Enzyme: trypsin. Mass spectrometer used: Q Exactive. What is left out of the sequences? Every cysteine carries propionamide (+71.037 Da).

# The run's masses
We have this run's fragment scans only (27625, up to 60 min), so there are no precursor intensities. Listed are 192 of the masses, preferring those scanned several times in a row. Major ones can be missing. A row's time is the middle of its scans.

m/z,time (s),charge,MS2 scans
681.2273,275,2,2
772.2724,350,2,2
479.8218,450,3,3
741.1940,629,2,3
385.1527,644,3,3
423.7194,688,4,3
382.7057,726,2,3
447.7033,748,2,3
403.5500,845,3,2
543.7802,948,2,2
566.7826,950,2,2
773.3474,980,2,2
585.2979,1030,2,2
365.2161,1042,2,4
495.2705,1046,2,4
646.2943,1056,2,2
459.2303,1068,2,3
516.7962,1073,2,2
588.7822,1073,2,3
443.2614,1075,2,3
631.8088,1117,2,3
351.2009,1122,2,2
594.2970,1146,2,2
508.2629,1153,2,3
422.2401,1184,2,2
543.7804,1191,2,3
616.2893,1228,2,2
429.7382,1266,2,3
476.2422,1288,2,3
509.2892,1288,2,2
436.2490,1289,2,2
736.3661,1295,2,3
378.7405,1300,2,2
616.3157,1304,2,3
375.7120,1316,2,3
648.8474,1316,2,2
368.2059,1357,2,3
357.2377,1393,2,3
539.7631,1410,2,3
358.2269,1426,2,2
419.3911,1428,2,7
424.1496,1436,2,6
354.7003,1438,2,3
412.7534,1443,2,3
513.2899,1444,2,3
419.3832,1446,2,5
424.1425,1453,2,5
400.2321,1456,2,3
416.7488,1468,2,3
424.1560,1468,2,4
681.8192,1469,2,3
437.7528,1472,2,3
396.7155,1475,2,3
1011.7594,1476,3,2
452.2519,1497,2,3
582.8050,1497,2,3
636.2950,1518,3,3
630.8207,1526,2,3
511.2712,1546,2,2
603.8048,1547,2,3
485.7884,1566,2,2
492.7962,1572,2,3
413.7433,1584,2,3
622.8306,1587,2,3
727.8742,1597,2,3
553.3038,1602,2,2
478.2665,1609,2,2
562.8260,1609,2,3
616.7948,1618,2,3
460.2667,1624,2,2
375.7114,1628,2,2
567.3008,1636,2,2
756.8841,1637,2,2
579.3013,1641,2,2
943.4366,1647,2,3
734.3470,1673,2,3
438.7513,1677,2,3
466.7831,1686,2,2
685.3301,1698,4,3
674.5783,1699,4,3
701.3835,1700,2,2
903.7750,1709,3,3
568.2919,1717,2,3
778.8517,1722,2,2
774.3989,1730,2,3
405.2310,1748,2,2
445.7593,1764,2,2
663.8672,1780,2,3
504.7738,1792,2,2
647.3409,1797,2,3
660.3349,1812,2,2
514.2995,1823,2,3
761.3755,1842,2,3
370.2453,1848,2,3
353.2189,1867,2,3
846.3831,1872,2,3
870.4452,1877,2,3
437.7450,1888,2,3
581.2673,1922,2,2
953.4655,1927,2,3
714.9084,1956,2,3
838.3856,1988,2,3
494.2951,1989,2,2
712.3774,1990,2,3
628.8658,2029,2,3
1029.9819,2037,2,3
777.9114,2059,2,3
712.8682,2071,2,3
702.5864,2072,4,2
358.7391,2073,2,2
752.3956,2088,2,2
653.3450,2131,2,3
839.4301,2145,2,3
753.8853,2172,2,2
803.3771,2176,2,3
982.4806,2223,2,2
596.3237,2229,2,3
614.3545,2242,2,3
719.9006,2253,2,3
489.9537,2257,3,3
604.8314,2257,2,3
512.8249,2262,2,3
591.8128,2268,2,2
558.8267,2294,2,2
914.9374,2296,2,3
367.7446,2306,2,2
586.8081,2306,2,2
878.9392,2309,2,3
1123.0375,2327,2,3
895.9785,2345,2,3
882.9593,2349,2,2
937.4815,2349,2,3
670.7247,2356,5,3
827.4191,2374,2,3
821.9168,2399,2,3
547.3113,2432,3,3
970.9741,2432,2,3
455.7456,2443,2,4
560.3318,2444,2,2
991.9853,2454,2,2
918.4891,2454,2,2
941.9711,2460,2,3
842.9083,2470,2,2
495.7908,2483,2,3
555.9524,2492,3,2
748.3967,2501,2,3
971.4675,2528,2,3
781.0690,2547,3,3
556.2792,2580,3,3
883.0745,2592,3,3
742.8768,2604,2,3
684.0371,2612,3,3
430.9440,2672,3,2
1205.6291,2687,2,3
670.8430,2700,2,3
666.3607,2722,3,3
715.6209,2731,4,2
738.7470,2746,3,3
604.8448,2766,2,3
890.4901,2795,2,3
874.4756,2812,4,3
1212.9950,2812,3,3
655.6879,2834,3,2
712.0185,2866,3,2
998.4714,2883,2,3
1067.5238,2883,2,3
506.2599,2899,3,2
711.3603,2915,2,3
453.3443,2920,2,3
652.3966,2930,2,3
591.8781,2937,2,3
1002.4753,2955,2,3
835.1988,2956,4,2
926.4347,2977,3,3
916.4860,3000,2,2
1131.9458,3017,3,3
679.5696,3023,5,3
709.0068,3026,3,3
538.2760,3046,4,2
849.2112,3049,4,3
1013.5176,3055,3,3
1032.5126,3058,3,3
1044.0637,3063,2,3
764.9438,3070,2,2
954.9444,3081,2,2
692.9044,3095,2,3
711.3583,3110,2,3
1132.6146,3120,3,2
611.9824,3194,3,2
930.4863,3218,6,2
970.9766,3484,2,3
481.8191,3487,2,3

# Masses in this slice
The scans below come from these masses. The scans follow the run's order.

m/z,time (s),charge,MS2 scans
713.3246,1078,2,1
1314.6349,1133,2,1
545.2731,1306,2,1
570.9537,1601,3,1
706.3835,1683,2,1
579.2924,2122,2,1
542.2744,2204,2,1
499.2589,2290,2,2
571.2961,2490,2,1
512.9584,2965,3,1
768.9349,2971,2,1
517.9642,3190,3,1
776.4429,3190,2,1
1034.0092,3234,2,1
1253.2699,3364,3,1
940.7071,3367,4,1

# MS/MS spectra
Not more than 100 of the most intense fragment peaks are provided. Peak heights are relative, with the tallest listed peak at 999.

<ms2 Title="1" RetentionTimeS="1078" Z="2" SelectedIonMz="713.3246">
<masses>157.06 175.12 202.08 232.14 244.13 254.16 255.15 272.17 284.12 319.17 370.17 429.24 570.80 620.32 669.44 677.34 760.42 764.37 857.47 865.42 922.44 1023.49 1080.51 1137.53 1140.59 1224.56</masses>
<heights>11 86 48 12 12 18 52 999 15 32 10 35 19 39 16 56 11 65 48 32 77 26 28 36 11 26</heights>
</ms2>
Peptide call: SNSGGTGTSGPGFSGR
Confidence: 0.99
Annotated peaks:
175.12 y1
202.08 b2
232.14 y2
319.17 y3
620.32 y6
677.34 y7
764.37 y8
865.42 y9
922.44 y10
1023.49 y11
1080.51 y12
1137.53 y13
1224.56 y14

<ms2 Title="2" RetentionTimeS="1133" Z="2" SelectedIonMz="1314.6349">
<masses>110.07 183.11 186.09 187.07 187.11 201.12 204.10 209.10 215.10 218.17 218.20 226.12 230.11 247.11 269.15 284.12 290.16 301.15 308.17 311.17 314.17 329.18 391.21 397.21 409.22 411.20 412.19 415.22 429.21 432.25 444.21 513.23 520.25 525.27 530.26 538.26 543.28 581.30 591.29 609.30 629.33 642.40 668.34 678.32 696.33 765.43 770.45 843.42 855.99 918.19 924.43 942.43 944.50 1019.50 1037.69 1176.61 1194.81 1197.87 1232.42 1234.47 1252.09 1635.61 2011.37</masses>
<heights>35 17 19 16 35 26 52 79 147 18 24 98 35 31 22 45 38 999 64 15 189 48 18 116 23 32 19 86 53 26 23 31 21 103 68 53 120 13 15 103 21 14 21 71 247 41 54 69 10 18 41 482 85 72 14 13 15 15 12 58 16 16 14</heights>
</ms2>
Peptide call: no peptide assigned

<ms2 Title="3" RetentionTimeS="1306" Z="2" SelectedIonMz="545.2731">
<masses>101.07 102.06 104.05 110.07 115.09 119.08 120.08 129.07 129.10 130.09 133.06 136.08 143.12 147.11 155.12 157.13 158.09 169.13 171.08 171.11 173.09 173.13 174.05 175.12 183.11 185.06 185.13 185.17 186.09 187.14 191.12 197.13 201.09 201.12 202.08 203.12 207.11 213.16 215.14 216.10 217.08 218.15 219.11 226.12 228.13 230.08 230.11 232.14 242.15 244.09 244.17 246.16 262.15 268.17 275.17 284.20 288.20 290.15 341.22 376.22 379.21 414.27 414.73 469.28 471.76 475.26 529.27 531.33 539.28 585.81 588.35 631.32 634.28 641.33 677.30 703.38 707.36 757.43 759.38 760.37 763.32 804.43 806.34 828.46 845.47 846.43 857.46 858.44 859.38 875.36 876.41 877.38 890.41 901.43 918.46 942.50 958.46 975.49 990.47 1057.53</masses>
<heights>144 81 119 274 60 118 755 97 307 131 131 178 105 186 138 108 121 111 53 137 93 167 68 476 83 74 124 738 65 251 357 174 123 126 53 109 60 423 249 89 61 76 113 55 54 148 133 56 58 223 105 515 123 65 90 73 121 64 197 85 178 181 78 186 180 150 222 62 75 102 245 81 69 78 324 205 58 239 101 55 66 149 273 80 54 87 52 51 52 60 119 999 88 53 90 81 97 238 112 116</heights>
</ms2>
Peptide call: VLAEMNADAR
Confidence: 0.99
Annotated peaks:
102.06 immonium E
104.05 immonium M
158.09 y1-NH3
175.12 y1
185.17 a2
213.16 b2
246.16 y2
284.20 b3
677.30 y6
806.34 y7
877.38 y8
990.47 y9
Probably co-isolated: LGNTDLNVSR, 2+, precursor 544.79. Ions: b2 171.11, y2 262.15, y4 475.26, y5 588.35, y6 703.38, y8 918.46, y9 975.49

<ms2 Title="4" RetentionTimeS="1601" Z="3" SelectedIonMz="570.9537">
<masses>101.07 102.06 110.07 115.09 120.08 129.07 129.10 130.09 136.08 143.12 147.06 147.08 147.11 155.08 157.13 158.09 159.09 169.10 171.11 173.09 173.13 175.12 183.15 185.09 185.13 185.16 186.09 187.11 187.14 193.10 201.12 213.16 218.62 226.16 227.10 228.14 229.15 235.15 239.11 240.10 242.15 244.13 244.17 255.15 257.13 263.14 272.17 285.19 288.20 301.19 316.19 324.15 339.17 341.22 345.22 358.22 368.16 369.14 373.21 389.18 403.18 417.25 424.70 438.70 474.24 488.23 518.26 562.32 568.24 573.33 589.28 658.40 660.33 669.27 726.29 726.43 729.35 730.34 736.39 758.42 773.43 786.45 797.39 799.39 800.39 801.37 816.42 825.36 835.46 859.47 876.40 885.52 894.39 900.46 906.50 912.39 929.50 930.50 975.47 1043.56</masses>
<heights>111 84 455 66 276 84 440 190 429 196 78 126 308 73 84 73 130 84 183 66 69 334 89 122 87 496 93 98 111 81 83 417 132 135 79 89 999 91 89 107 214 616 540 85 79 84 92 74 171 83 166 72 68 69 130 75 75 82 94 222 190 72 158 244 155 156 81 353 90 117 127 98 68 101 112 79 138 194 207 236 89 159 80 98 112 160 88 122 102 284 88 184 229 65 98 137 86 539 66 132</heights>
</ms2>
Peptide call: LGCHWHAVYVETPK
Confidence: 0.99
Annotated peaks:
102.06 immonium E
110.07 immonium H
129.10 y1-H2O
130.09 y1-NH3
136.08 immonium Y
143.12 a2
147.11 y1
159.09 immonium W
171.11 b2
226.16 y2-H2O
244.17 y2
345.22 y3
369.14 GCH internal
403.18 b6++
438.70 b7++
488.23 b8++
573.33 y5
736.39 y6
799.39 y13++
835.46 y7
876.40 b7
906.50 y8
975.47 b8
1043.56 y9

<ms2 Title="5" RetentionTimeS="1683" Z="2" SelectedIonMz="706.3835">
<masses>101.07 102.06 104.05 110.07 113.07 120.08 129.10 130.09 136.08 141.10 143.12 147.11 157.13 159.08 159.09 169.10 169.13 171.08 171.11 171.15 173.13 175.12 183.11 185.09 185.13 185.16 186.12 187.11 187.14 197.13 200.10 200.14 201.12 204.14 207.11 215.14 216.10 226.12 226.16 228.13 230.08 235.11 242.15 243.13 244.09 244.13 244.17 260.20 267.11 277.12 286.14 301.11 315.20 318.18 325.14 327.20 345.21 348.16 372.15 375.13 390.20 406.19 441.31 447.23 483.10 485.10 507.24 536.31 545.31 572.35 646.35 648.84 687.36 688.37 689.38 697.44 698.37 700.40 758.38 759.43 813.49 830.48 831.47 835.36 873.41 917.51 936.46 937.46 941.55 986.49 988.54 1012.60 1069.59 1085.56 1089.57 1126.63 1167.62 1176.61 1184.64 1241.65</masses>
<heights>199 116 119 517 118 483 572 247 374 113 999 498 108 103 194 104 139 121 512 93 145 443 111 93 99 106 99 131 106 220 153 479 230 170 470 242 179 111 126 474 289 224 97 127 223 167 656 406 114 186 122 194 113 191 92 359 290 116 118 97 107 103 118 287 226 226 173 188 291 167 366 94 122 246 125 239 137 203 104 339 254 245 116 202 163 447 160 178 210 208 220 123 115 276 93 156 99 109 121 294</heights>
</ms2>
Peptide call: AVDGGAQLQNLTPK
Confidence: 0.99
Annotated peaks:
101.07 immonium Q
129.10 y1-H2O
130.09 y1-NH3
143.12 a2
147.11 y1
171.11 b2
226.16 y2-H2O
230.08 DGG internal
244.17 y2
286.14 b3
327.20 y3-H2O
345.21 y3
572.35 y5
700.40 y6
813.49 y7
936.46 b10-H2O
937.46 b10-H2O 13C
941.55 y8
1012.60 y9
1069.59 y10
1126.63 y11
1241.65 y12

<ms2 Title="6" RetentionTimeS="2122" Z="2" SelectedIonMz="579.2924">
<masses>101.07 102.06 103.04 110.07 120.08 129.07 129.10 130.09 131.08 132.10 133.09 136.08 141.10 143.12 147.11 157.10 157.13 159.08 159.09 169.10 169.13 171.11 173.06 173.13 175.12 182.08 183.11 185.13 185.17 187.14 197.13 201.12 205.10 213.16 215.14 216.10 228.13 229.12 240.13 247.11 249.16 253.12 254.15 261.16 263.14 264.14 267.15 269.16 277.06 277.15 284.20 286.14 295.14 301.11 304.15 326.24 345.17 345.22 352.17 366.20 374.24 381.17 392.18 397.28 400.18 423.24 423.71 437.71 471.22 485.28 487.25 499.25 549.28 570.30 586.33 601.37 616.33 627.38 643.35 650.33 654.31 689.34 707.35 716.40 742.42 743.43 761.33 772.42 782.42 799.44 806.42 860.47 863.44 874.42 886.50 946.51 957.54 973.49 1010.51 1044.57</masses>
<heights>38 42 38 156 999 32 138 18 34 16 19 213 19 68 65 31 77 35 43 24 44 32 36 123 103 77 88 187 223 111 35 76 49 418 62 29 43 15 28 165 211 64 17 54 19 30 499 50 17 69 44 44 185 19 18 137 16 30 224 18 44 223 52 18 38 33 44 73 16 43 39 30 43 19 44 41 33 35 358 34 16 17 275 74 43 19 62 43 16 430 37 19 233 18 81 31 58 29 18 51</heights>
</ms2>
Peptide call: FFGVGTGM(ox)GLR
Confidence: 0.99
Annotated peaks:
120.08 immonium F
175.12 y1
216.10 GTG internal
267.15 a2
295.14 b2
345.17 y7-H2O++
345.22 y3
352.17 b3
423.71 y9-NH3++
485.28 y5-CH4SO
549.28 y5
586.33 y6-CH4SO
643.35 y7-CH4SO
650.33 y6
689.34 y7-H2O
707.35 y7
799.44 y9-CH4SO
806.42 y8
863.44 y9
946.51 y10-CH4SO
1010.51 y10

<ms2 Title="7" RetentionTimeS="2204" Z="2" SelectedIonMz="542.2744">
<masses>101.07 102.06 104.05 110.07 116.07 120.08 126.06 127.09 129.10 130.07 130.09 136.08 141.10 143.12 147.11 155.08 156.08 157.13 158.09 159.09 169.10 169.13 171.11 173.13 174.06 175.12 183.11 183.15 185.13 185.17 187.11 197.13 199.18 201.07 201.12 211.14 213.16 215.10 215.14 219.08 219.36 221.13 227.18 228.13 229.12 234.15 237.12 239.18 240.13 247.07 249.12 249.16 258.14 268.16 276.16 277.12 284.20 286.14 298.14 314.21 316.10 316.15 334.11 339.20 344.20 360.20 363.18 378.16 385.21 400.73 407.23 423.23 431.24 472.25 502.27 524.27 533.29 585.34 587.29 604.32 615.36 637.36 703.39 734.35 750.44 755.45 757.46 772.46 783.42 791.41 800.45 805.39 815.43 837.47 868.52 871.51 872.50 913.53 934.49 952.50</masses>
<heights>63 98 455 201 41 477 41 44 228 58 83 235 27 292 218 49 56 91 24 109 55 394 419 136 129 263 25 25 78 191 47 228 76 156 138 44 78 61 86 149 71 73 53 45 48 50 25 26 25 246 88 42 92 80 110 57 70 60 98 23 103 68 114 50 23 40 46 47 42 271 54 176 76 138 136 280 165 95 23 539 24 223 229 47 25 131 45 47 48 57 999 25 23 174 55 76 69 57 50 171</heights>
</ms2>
Peptide call: MDSLITFEK
Confidence: 0.99
Annotated peaks:
102.06 immonium E
104.05 immonium M
120.08 immonium F
129.10 y1-H2O
130.09 y1-NH3
147.11 y1
219.08 a2
247.07 b2
258.14 y2-H2O
276.16 y2
298.14 DSL-H2O internal
314.21 SLI internal
316.10 b3-H2O
316.15 DSL internal
334.11 b3
378.16 TFE internal
423.23 y3
524.27 y4
637.36 y5
750.44 y6
837.47 y7
934.49 y8-H2O
952.50 y8

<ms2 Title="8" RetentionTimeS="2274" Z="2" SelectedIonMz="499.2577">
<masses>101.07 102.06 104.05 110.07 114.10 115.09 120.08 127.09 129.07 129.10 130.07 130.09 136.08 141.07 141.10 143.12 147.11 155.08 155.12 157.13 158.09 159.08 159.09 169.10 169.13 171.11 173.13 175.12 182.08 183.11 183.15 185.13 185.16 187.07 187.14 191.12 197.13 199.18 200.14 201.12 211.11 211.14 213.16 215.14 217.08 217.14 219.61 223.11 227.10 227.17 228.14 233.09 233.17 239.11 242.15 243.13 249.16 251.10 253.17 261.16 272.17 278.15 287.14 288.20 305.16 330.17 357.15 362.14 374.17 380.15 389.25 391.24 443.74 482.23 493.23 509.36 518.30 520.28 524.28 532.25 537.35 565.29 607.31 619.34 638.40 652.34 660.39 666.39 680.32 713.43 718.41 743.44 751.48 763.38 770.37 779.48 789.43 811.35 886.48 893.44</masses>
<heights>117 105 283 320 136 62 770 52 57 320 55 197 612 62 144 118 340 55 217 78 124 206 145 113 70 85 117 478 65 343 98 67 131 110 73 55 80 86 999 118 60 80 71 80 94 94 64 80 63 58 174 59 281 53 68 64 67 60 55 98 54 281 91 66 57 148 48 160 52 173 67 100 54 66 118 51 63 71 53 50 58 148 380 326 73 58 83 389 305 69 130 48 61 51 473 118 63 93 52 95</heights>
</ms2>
Peptide call: NLYSELMK
Confidence: 0.95
Annotated peaks:
102.06 immonium E
104.05 immonium M
129.10 y1-H2O
130.09 y1-NH3
136.08 immonium Y
147.11 y1
200.14 a2
211.11 b2-NH3
228.14 b2
278.15 y2
330.17 SEL internal
362.14 YSE-H2O internal
374.17 b3-NH3
380.15 YSE internal
493.23 LYSE internal
520.28 y4
607.31 y5
770.37 y6

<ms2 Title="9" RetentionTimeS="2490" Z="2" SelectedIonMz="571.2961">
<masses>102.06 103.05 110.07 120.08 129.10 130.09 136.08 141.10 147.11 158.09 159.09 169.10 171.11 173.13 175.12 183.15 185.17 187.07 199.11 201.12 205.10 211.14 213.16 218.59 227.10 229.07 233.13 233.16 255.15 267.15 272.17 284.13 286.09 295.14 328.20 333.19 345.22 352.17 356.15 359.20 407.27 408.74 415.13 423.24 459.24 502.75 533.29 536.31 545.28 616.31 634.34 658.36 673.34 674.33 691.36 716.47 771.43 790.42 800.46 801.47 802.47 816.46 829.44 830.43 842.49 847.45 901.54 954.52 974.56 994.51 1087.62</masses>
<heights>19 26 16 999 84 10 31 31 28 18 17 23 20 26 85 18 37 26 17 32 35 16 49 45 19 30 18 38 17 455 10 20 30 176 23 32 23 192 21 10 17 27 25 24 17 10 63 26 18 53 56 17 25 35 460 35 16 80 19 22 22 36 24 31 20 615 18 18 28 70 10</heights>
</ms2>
Relative to scan 6, the neutral mass is about 15.99 Da lighter. The peaks in common include that scan's b2, b3, y1 and y3. Moved by the same mass: scan 6's y5 to 533.29, y6 to 634.34, y7 to 691.36, y8 to 790.42, y9 to 847.45.
Peptide call: FFGVGTGMGLR
Confidence: 0.99
Annotated peaks:
120.08 immonium F
158.09 y1-NH3
171.11 GL internal
175.12 y1
205.10 FG internal
267.15 y5++
295.14 b2
328.20 y3-NH3
345.22 y3
352.17 b3
533.29 y5
634.34 y6
673.34 y7-H2O
674.33 y7-NH3
691.36 y7
790.42 y8
829.44 y9-H2O
830.43 y9-NH3
847.45 y9
994.51 y10

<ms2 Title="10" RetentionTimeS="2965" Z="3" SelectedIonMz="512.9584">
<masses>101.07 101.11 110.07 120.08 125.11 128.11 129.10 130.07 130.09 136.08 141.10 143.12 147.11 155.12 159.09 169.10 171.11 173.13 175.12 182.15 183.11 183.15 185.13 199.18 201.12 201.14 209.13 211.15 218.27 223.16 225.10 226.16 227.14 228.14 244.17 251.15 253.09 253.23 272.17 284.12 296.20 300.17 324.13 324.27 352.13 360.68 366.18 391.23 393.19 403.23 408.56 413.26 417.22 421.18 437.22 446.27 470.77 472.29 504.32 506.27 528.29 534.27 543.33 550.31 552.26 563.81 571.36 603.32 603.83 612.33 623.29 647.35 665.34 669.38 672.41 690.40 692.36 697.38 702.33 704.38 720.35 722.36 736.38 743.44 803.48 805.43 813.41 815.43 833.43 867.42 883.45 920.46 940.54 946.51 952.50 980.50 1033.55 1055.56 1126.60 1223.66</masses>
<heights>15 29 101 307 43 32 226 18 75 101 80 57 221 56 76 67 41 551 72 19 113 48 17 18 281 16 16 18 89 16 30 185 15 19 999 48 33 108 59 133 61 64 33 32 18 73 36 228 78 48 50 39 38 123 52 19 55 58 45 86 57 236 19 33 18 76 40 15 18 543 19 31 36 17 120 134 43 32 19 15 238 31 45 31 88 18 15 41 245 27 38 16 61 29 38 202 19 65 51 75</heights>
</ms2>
Peptide call: LSLPADHLWIFPK
Confidence: 0.99
Annotated peaks:
101.11 immonium K
110.07 immonium H
120.08 immonium F
129.10 y1-H2O
130.09 y1-NH3
141.10 PA-CO internal
147.11 y1
159.09 immonium W
169.10 PA internal
173.13 a2
183.11 b2-H2O
183.15 LP-CO internal
201.12 b2
211.15 LP internal
223.16 HL-CO internal
225.10 DH-CO internal
226.16 y2-H2O
227.14 y2-NH3
244.17 y2
251.15 HL internal
253.09 DH internal
284.12 PAD internal
296.20 b3-H2O
300.17 LW internal
324.13 ADH internal
366.18 DHL internal
391.23 y3
408.56 y10+++
413.26 LWI internal
421.18 PADH internal
470.77 y7++
504.32 y4
528.29 y8++
534.27 PADHL internal
550.31 HLWI internal
552.26 DHLW internal
563.81 y9++
612.33 y10++
647.35 b11++
690.40 y5
720.35 PADHLW internal
803.48 y6
940.54 y7
1033.55 b9
1055.56 y8
1126.60 y9
1223.66 y10

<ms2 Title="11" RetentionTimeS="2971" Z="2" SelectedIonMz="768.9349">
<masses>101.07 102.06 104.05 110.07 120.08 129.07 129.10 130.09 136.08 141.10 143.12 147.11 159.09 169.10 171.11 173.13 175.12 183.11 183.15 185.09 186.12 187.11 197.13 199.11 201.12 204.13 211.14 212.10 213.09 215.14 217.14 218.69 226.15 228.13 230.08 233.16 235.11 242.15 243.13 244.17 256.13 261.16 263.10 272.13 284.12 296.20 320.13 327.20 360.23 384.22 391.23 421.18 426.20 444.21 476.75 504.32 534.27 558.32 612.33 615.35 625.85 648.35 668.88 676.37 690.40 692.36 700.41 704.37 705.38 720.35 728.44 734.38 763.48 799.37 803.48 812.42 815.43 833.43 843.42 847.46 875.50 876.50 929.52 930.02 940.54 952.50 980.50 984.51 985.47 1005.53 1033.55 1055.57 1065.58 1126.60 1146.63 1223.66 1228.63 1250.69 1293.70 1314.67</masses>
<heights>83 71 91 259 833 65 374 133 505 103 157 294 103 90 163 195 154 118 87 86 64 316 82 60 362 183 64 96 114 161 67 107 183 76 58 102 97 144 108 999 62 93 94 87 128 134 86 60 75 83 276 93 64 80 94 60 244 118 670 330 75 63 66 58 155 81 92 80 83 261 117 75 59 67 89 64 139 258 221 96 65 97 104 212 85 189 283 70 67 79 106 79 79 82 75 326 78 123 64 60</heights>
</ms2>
The same neutral mass as scan 10, at another charge and at about the same time. The peaks in common include scan 10's y4, y5, y6, y7, y8, y9, y10 and y10++.
Peptide call: LSLPADHLWIFPK
Confidence: 0.99
Annotated peaks:
110.07 immonium H
120.08 immonium F
129.10 y1-H2O
130.09 y1-NH3
147.11 y1
159.09 immonium W
173.13 a2
183.11 b2-H2O
201.12 b2
226.15 y2-H2O
244.17 y2
284.12 PAD internal
296.20 b3-H2O
391.23 y3
421.18 PADH internal
504.32 y4
534.27 PADHL internal
612.33 y10++
668.88 y11++
690.40 y5
720.35 PADHLW internal
734.38 b7
803.48 y6
847.46 b8
940.54 y7
1033.55 b9
1055.57 y8
1126.60 y9
1146.63 b10
1223.66 y10
1293.70 b11
Probably co-isolated: AGLSDPNRPIGSFLFLGPTGVGK, 3+, precursor 767.42. Ions: b2 129.07, y2 204.13, b3 242.15, y4 360.23, b5 444.21, y6 558.32, y7 615.35, y9 875.50

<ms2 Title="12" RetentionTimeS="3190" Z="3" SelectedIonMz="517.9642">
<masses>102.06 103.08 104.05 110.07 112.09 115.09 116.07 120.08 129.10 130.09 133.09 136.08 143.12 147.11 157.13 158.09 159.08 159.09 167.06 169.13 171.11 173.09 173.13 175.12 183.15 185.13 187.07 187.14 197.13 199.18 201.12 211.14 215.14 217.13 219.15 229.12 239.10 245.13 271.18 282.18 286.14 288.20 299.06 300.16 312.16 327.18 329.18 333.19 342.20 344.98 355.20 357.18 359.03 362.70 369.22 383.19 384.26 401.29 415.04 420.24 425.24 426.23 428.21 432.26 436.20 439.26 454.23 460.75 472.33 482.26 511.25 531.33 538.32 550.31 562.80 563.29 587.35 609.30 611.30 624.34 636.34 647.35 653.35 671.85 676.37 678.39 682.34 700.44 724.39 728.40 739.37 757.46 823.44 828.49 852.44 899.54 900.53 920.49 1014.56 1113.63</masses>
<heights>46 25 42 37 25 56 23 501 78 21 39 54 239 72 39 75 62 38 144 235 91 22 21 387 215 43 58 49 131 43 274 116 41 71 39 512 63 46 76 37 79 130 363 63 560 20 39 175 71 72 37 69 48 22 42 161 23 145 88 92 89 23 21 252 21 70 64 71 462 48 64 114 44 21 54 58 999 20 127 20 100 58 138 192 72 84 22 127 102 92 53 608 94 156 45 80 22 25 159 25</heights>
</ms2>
Peptide call: VEIPVDAAGIDALLR
Confidence: 0.99
Annotated peaks:
102.06 immonium E
112.09 immonium R-NH3
143.12 GI-CO internal
157.13 AL-CO internal
158.09 y1-NH3
159.08 DA-CO internal
169.13 PV-CO internal
171.11 GI internal
175.12 y1
183.15 IP-CO internal
185.13 AL internal
187.07 DA internal
197.13 PV internal
201.12 a2
211.14 IP internal
229.12 b2
271.18 y2-NH3
286.14 VDA internal
288.20 y2
300.16 IDA internal
312.16 PVD internal
342.20 b3
357.18 VDAA internal
383.19 PVDA internal
384.26 y3-NH3
401.29 y3
425.24 IPVD internal
439.26 b4
454.23 PVDAA internal
472.33 y4
511.25 PVDAAG internal
538.32 b5
587.35 y5
653.35 b6
700.44 y6
724.39 b7
757.46 y7
828.49 y8
852.44 b9
899.54 y9
1014.56 y10
1113.63 y11

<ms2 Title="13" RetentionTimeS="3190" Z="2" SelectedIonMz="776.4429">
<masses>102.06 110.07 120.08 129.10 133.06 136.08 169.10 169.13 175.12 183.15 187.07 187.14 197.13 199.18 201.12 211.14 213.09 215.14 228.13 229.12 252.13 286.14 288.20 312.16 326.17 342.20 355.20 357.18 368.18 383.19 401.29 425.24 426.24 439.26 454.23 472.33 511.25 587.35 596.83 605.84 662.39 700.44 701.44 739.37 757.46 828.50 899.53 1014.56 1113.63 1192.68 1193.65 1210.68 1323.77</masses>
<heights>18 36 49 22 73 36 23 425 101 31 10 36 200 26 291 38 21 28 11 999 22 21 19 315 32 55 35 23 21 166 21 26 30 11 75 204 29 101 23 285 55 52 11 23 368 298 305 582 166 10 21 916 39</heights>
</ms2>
The same neutral mass as scan 12, at another charge and at about the same time. Recurring here: scan 12's y4, y5, y6, y7, y8, y9, y10 and y11.
Peptide call: VEIPVDAAGIDALLR
Confidence: 0.99
Annotated peaks:
102.06 immonium E
169.13 PV-CO internal
175.12 y1
183.15 IP-CO internal
187.07 DA internal
197.13 PV internal
201.12 a2
211.14 IP internal
229.12 b2
286.14 VDA internal
288.20 y2
312.16 PVD internal
342.20 b3
357.18 VDAA internal
383.19 PVDA internal
401.29 y3
425.24 IPVD internal
439.26 b4
454.23 PVDAA internal
472.33 y4
511.25 PVDAAG internal
587.35 y5
596.83 y12-H2O++
605.84 y12++
662.39 y13++
700.44 y6
757.46 y7
828.50 y8
899.53 y9
1014.56 y10
1113.63 y11
1192.68 y12-H2O
1193.65 y12-NH3
1210.68 y12
1323.77 y13

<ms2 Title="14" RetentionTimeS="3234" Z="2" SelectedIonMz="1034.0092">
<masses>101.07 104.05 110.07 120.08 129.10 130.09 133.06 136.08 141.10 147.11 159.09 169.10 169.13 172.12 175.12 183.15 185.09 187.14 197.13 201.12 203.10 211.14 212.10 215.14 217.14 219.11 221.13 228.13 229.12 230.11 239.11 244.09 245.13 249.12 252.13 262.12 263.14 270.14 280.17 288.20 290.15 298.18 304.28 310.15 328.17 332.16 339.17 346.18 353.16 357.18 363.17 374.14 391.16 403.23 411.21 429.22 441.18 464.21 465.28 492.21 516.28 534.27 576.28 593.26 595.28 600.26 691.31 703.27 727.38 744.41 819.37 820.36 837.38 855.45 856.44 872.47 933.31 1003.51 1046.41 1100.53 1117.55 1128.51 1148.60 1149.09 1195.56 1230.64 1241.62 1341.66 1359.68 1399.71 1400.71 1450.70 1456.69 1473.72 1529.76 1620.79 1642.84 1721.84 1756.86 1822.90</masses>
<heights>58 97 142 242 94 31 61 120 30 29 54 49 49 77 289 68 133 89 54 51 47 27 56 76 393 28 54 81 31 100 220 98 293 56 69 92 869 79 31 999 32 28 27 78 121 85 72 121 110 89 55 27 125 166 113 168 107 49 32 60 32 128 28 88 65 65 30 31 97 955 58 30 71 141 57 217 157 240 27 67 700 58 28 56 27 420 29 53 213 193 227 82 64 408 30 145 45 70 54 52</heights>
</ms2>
Peptide call: MLTTFNEINMQPIMDLR
Confidence: 0.99
Annotated peaks:
101.07 immonium Q
104.05 immonium M
120.08 immonium F
175.12 y1
183.15 PI-CO internal
185.09 TT-H2O internal
187.14 LT-CO internal
197.13 LT-H2O internal
201.12 DL-CO internal
203.10 TT internal
211.14 PI internal
215.14 LT internal
217.14 a2
221.13 TF-CO internal
228.13 IN internal
229.12 DL internal
244.09 NE internal
245.13 b2
249.12 TF internal
262.12 FN internal
288.20 y2
328.17 b3-H2O
339.17 NEI-H2O internal
346.18 b3
357.18 NEI internal
363.17 TFN internal
391.16 FNE internal
403.23 y3
429.22 b4-H2O
464.21 TTFN internal
492.21 TFNE internal
534.27 y4
576.28 b5-H2O
691.31 b6-NH3
727.38 y6-NH3
744.41 y6
819.37 b7-H2O
820.36 b7-NH3
837.38 b7
855.45 y7-NH3
872.47 y7
1003.51 y8
1100.53 y9-NH3
1117.55 y9
1195.56 b10
1230.64 y10
1341.66 y11-H2O
1359.68 y11
1456.69 y12-NH3
1473.72 y12
1620.79 y13
1721.84 y14
1822.90 y15

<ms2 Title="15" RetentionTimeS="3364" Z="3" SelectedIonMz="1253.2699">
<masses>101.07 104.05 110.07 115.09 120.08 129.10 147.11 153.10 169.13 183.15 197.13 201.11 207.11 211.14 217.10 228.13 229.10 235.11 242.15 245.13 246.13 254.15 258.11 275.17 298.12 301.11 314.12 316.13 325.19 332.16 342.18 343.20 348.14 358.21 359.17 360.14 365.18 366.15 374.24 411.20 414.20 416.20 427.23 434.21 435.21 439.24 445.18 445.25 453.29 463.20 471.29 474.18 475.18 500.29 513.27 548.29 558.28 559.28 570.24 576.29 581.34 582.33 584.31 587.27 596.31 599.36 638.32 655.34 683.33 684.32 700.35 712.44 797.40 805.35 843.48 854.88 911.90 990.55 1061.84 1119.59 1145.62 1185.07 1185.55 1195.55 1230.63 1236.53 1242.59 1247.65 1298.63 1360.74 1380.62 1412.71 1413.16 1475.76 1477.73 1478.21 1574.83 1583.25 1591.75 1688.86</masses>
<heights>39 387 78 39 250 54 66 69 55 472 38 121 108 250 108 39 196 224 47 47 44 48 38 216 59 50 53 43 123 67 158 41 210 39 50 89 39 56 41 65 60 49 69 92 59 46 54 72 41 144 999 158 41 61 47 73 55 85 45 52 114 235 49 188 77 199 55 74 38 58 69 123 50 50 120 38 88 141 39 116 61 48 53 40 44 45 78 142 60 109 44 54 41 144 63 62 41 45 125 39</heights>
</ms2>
Peptide call: FSMPLPMMNIINGGEHADNNVDIQEFMIQPVGAK
Confidence: 0.99
Annotated peaks:
101.07 immonium Q
104.05 immonium M
110.07 immonium H
120.08 immonium F
129.10 y1-H2O
147.11 y1
169.13 PV-CO internal
183.15 PL-CO internal
197.13 PV internal
201.11 MP-CO internal
207.11 a2
211.14 PL internal
217.10 b2-H2O
228.13 NI internal
229.10 MP internal
235.11 b2
242.15 IQ internal
254.15 PVG internal
258.11 QE internal
275.17 y3
298.12 SMP-H2O internal
301.11 ADN internal
316.13 SMP internal
325.19 QPV internal
342.18 MPL internal
348.14 b3-H2O
359.17 MNI internal
360.14 PMM internal
366.15 b3
374.24 y4
435.21 a4
463.20 b4
471.29 y5
474.18 PMMN internal
548.29 a5
558.28 b5-H2O
576.29 b5
582.33 y6-NH3
587.27 PMMNI internal
599.36 y6
684.32 PLPMMN internal
700.35 PMMNII internal
712.44 y7
843.48 y8
990.55 y9
1119.59 y10
1185.07 y22++
1230.63 y11-NH3
1247.65 y11
1298.63 y24++
1360.74 y12
1475.76 y13
1477.73 y27++
1574.83 y14
1583.25 y29-NH3++
1591.75 y29++
1688.86 y15

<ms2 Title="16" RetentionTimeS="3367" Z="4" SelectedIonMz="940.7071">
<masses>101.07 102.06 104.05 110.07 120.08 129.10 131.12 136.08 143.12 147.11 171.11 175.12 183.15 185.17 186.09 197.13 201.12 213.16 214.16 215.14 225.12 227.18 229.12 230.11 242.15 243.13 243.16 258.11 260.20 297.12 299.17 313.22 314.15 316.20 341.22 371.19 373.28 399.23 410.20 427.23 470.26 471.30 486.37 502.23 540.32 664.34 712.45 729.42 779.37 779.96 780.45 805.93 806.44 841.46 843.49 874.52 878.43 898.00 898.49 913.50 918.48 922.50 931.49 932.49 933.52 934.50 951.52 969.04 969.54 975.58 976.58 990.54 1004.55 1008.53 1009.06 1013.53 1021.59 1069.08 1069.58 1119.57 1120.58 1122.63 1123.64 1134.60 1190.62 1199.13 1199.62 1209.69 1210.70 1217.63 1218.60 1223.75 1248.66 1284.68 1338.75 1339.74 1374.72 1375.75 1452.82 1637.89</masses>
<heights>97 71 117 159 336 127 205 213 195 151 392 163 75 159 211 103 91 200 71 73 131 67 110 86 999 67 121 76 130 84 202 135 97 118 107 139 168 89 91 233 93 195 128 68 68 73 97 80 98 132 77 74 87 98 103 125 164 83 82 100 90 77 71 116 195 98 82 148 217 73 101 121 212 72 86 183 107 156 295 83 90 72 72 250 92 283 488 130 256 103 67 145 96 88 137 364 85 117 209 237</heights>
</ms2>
Peptide call: FSMPLPMMNIINGGEHADNNVDIQEFMIQPVGAK as its M+2 isotope
Confidence: 0.45
Alternative assignments: FSMPLPMMNIIN(deam)GGEHADNNVDIQEFMIQPVGAK as its M+1 isotope, probability 0.10
The extra dalton could be deamidation or an isotope peak.
Annotated peaks under the best match:
101.07 immonium Q
102.06 immonium E
104.05 immonium M
110.07 immonium H
120.08 immonium F
129.10 y1-H2O
147.11 y1
201.12 y2-NH3
471.30 y5
712.45 y7
843.49 y8
990.54 y9
1119.57 y10
1120.58 y10 13C

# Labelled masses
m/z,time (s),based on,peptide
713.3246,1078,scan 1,SNSGGTGTSGPGFSGR
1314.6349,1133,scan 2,no label
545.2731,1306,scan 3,VLAEMNADAR
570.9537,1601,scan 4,LGCHWHAVYVETPK
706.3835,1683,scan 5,AVDGGAQLQNLTPK
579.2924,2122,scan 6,FFGVGTGM(ox)GLR
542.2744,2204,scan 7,MDSLITFEK
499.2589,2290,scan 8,NLYSELMK
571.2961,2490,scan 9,FFGVGTGMGLR
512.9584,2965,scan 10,LSLPADHLWIFPK
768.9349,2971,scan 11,LSLPADHLWIFPK
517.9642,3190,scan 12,VEIPVDAAGIDALLR
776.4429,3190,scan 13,VEIPVDAAGIDALLR
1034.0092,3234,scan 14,MLTTFNEINMQPIMDLR
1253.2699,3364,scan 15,FSMPLPMMNIINGGEHADNNVDIQEFMIQPVGAK
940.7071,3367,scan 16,FSMPLPMMNIINGGEHADNNVDIQEFMIQPVGAK as its M+2 isotope (only a guess)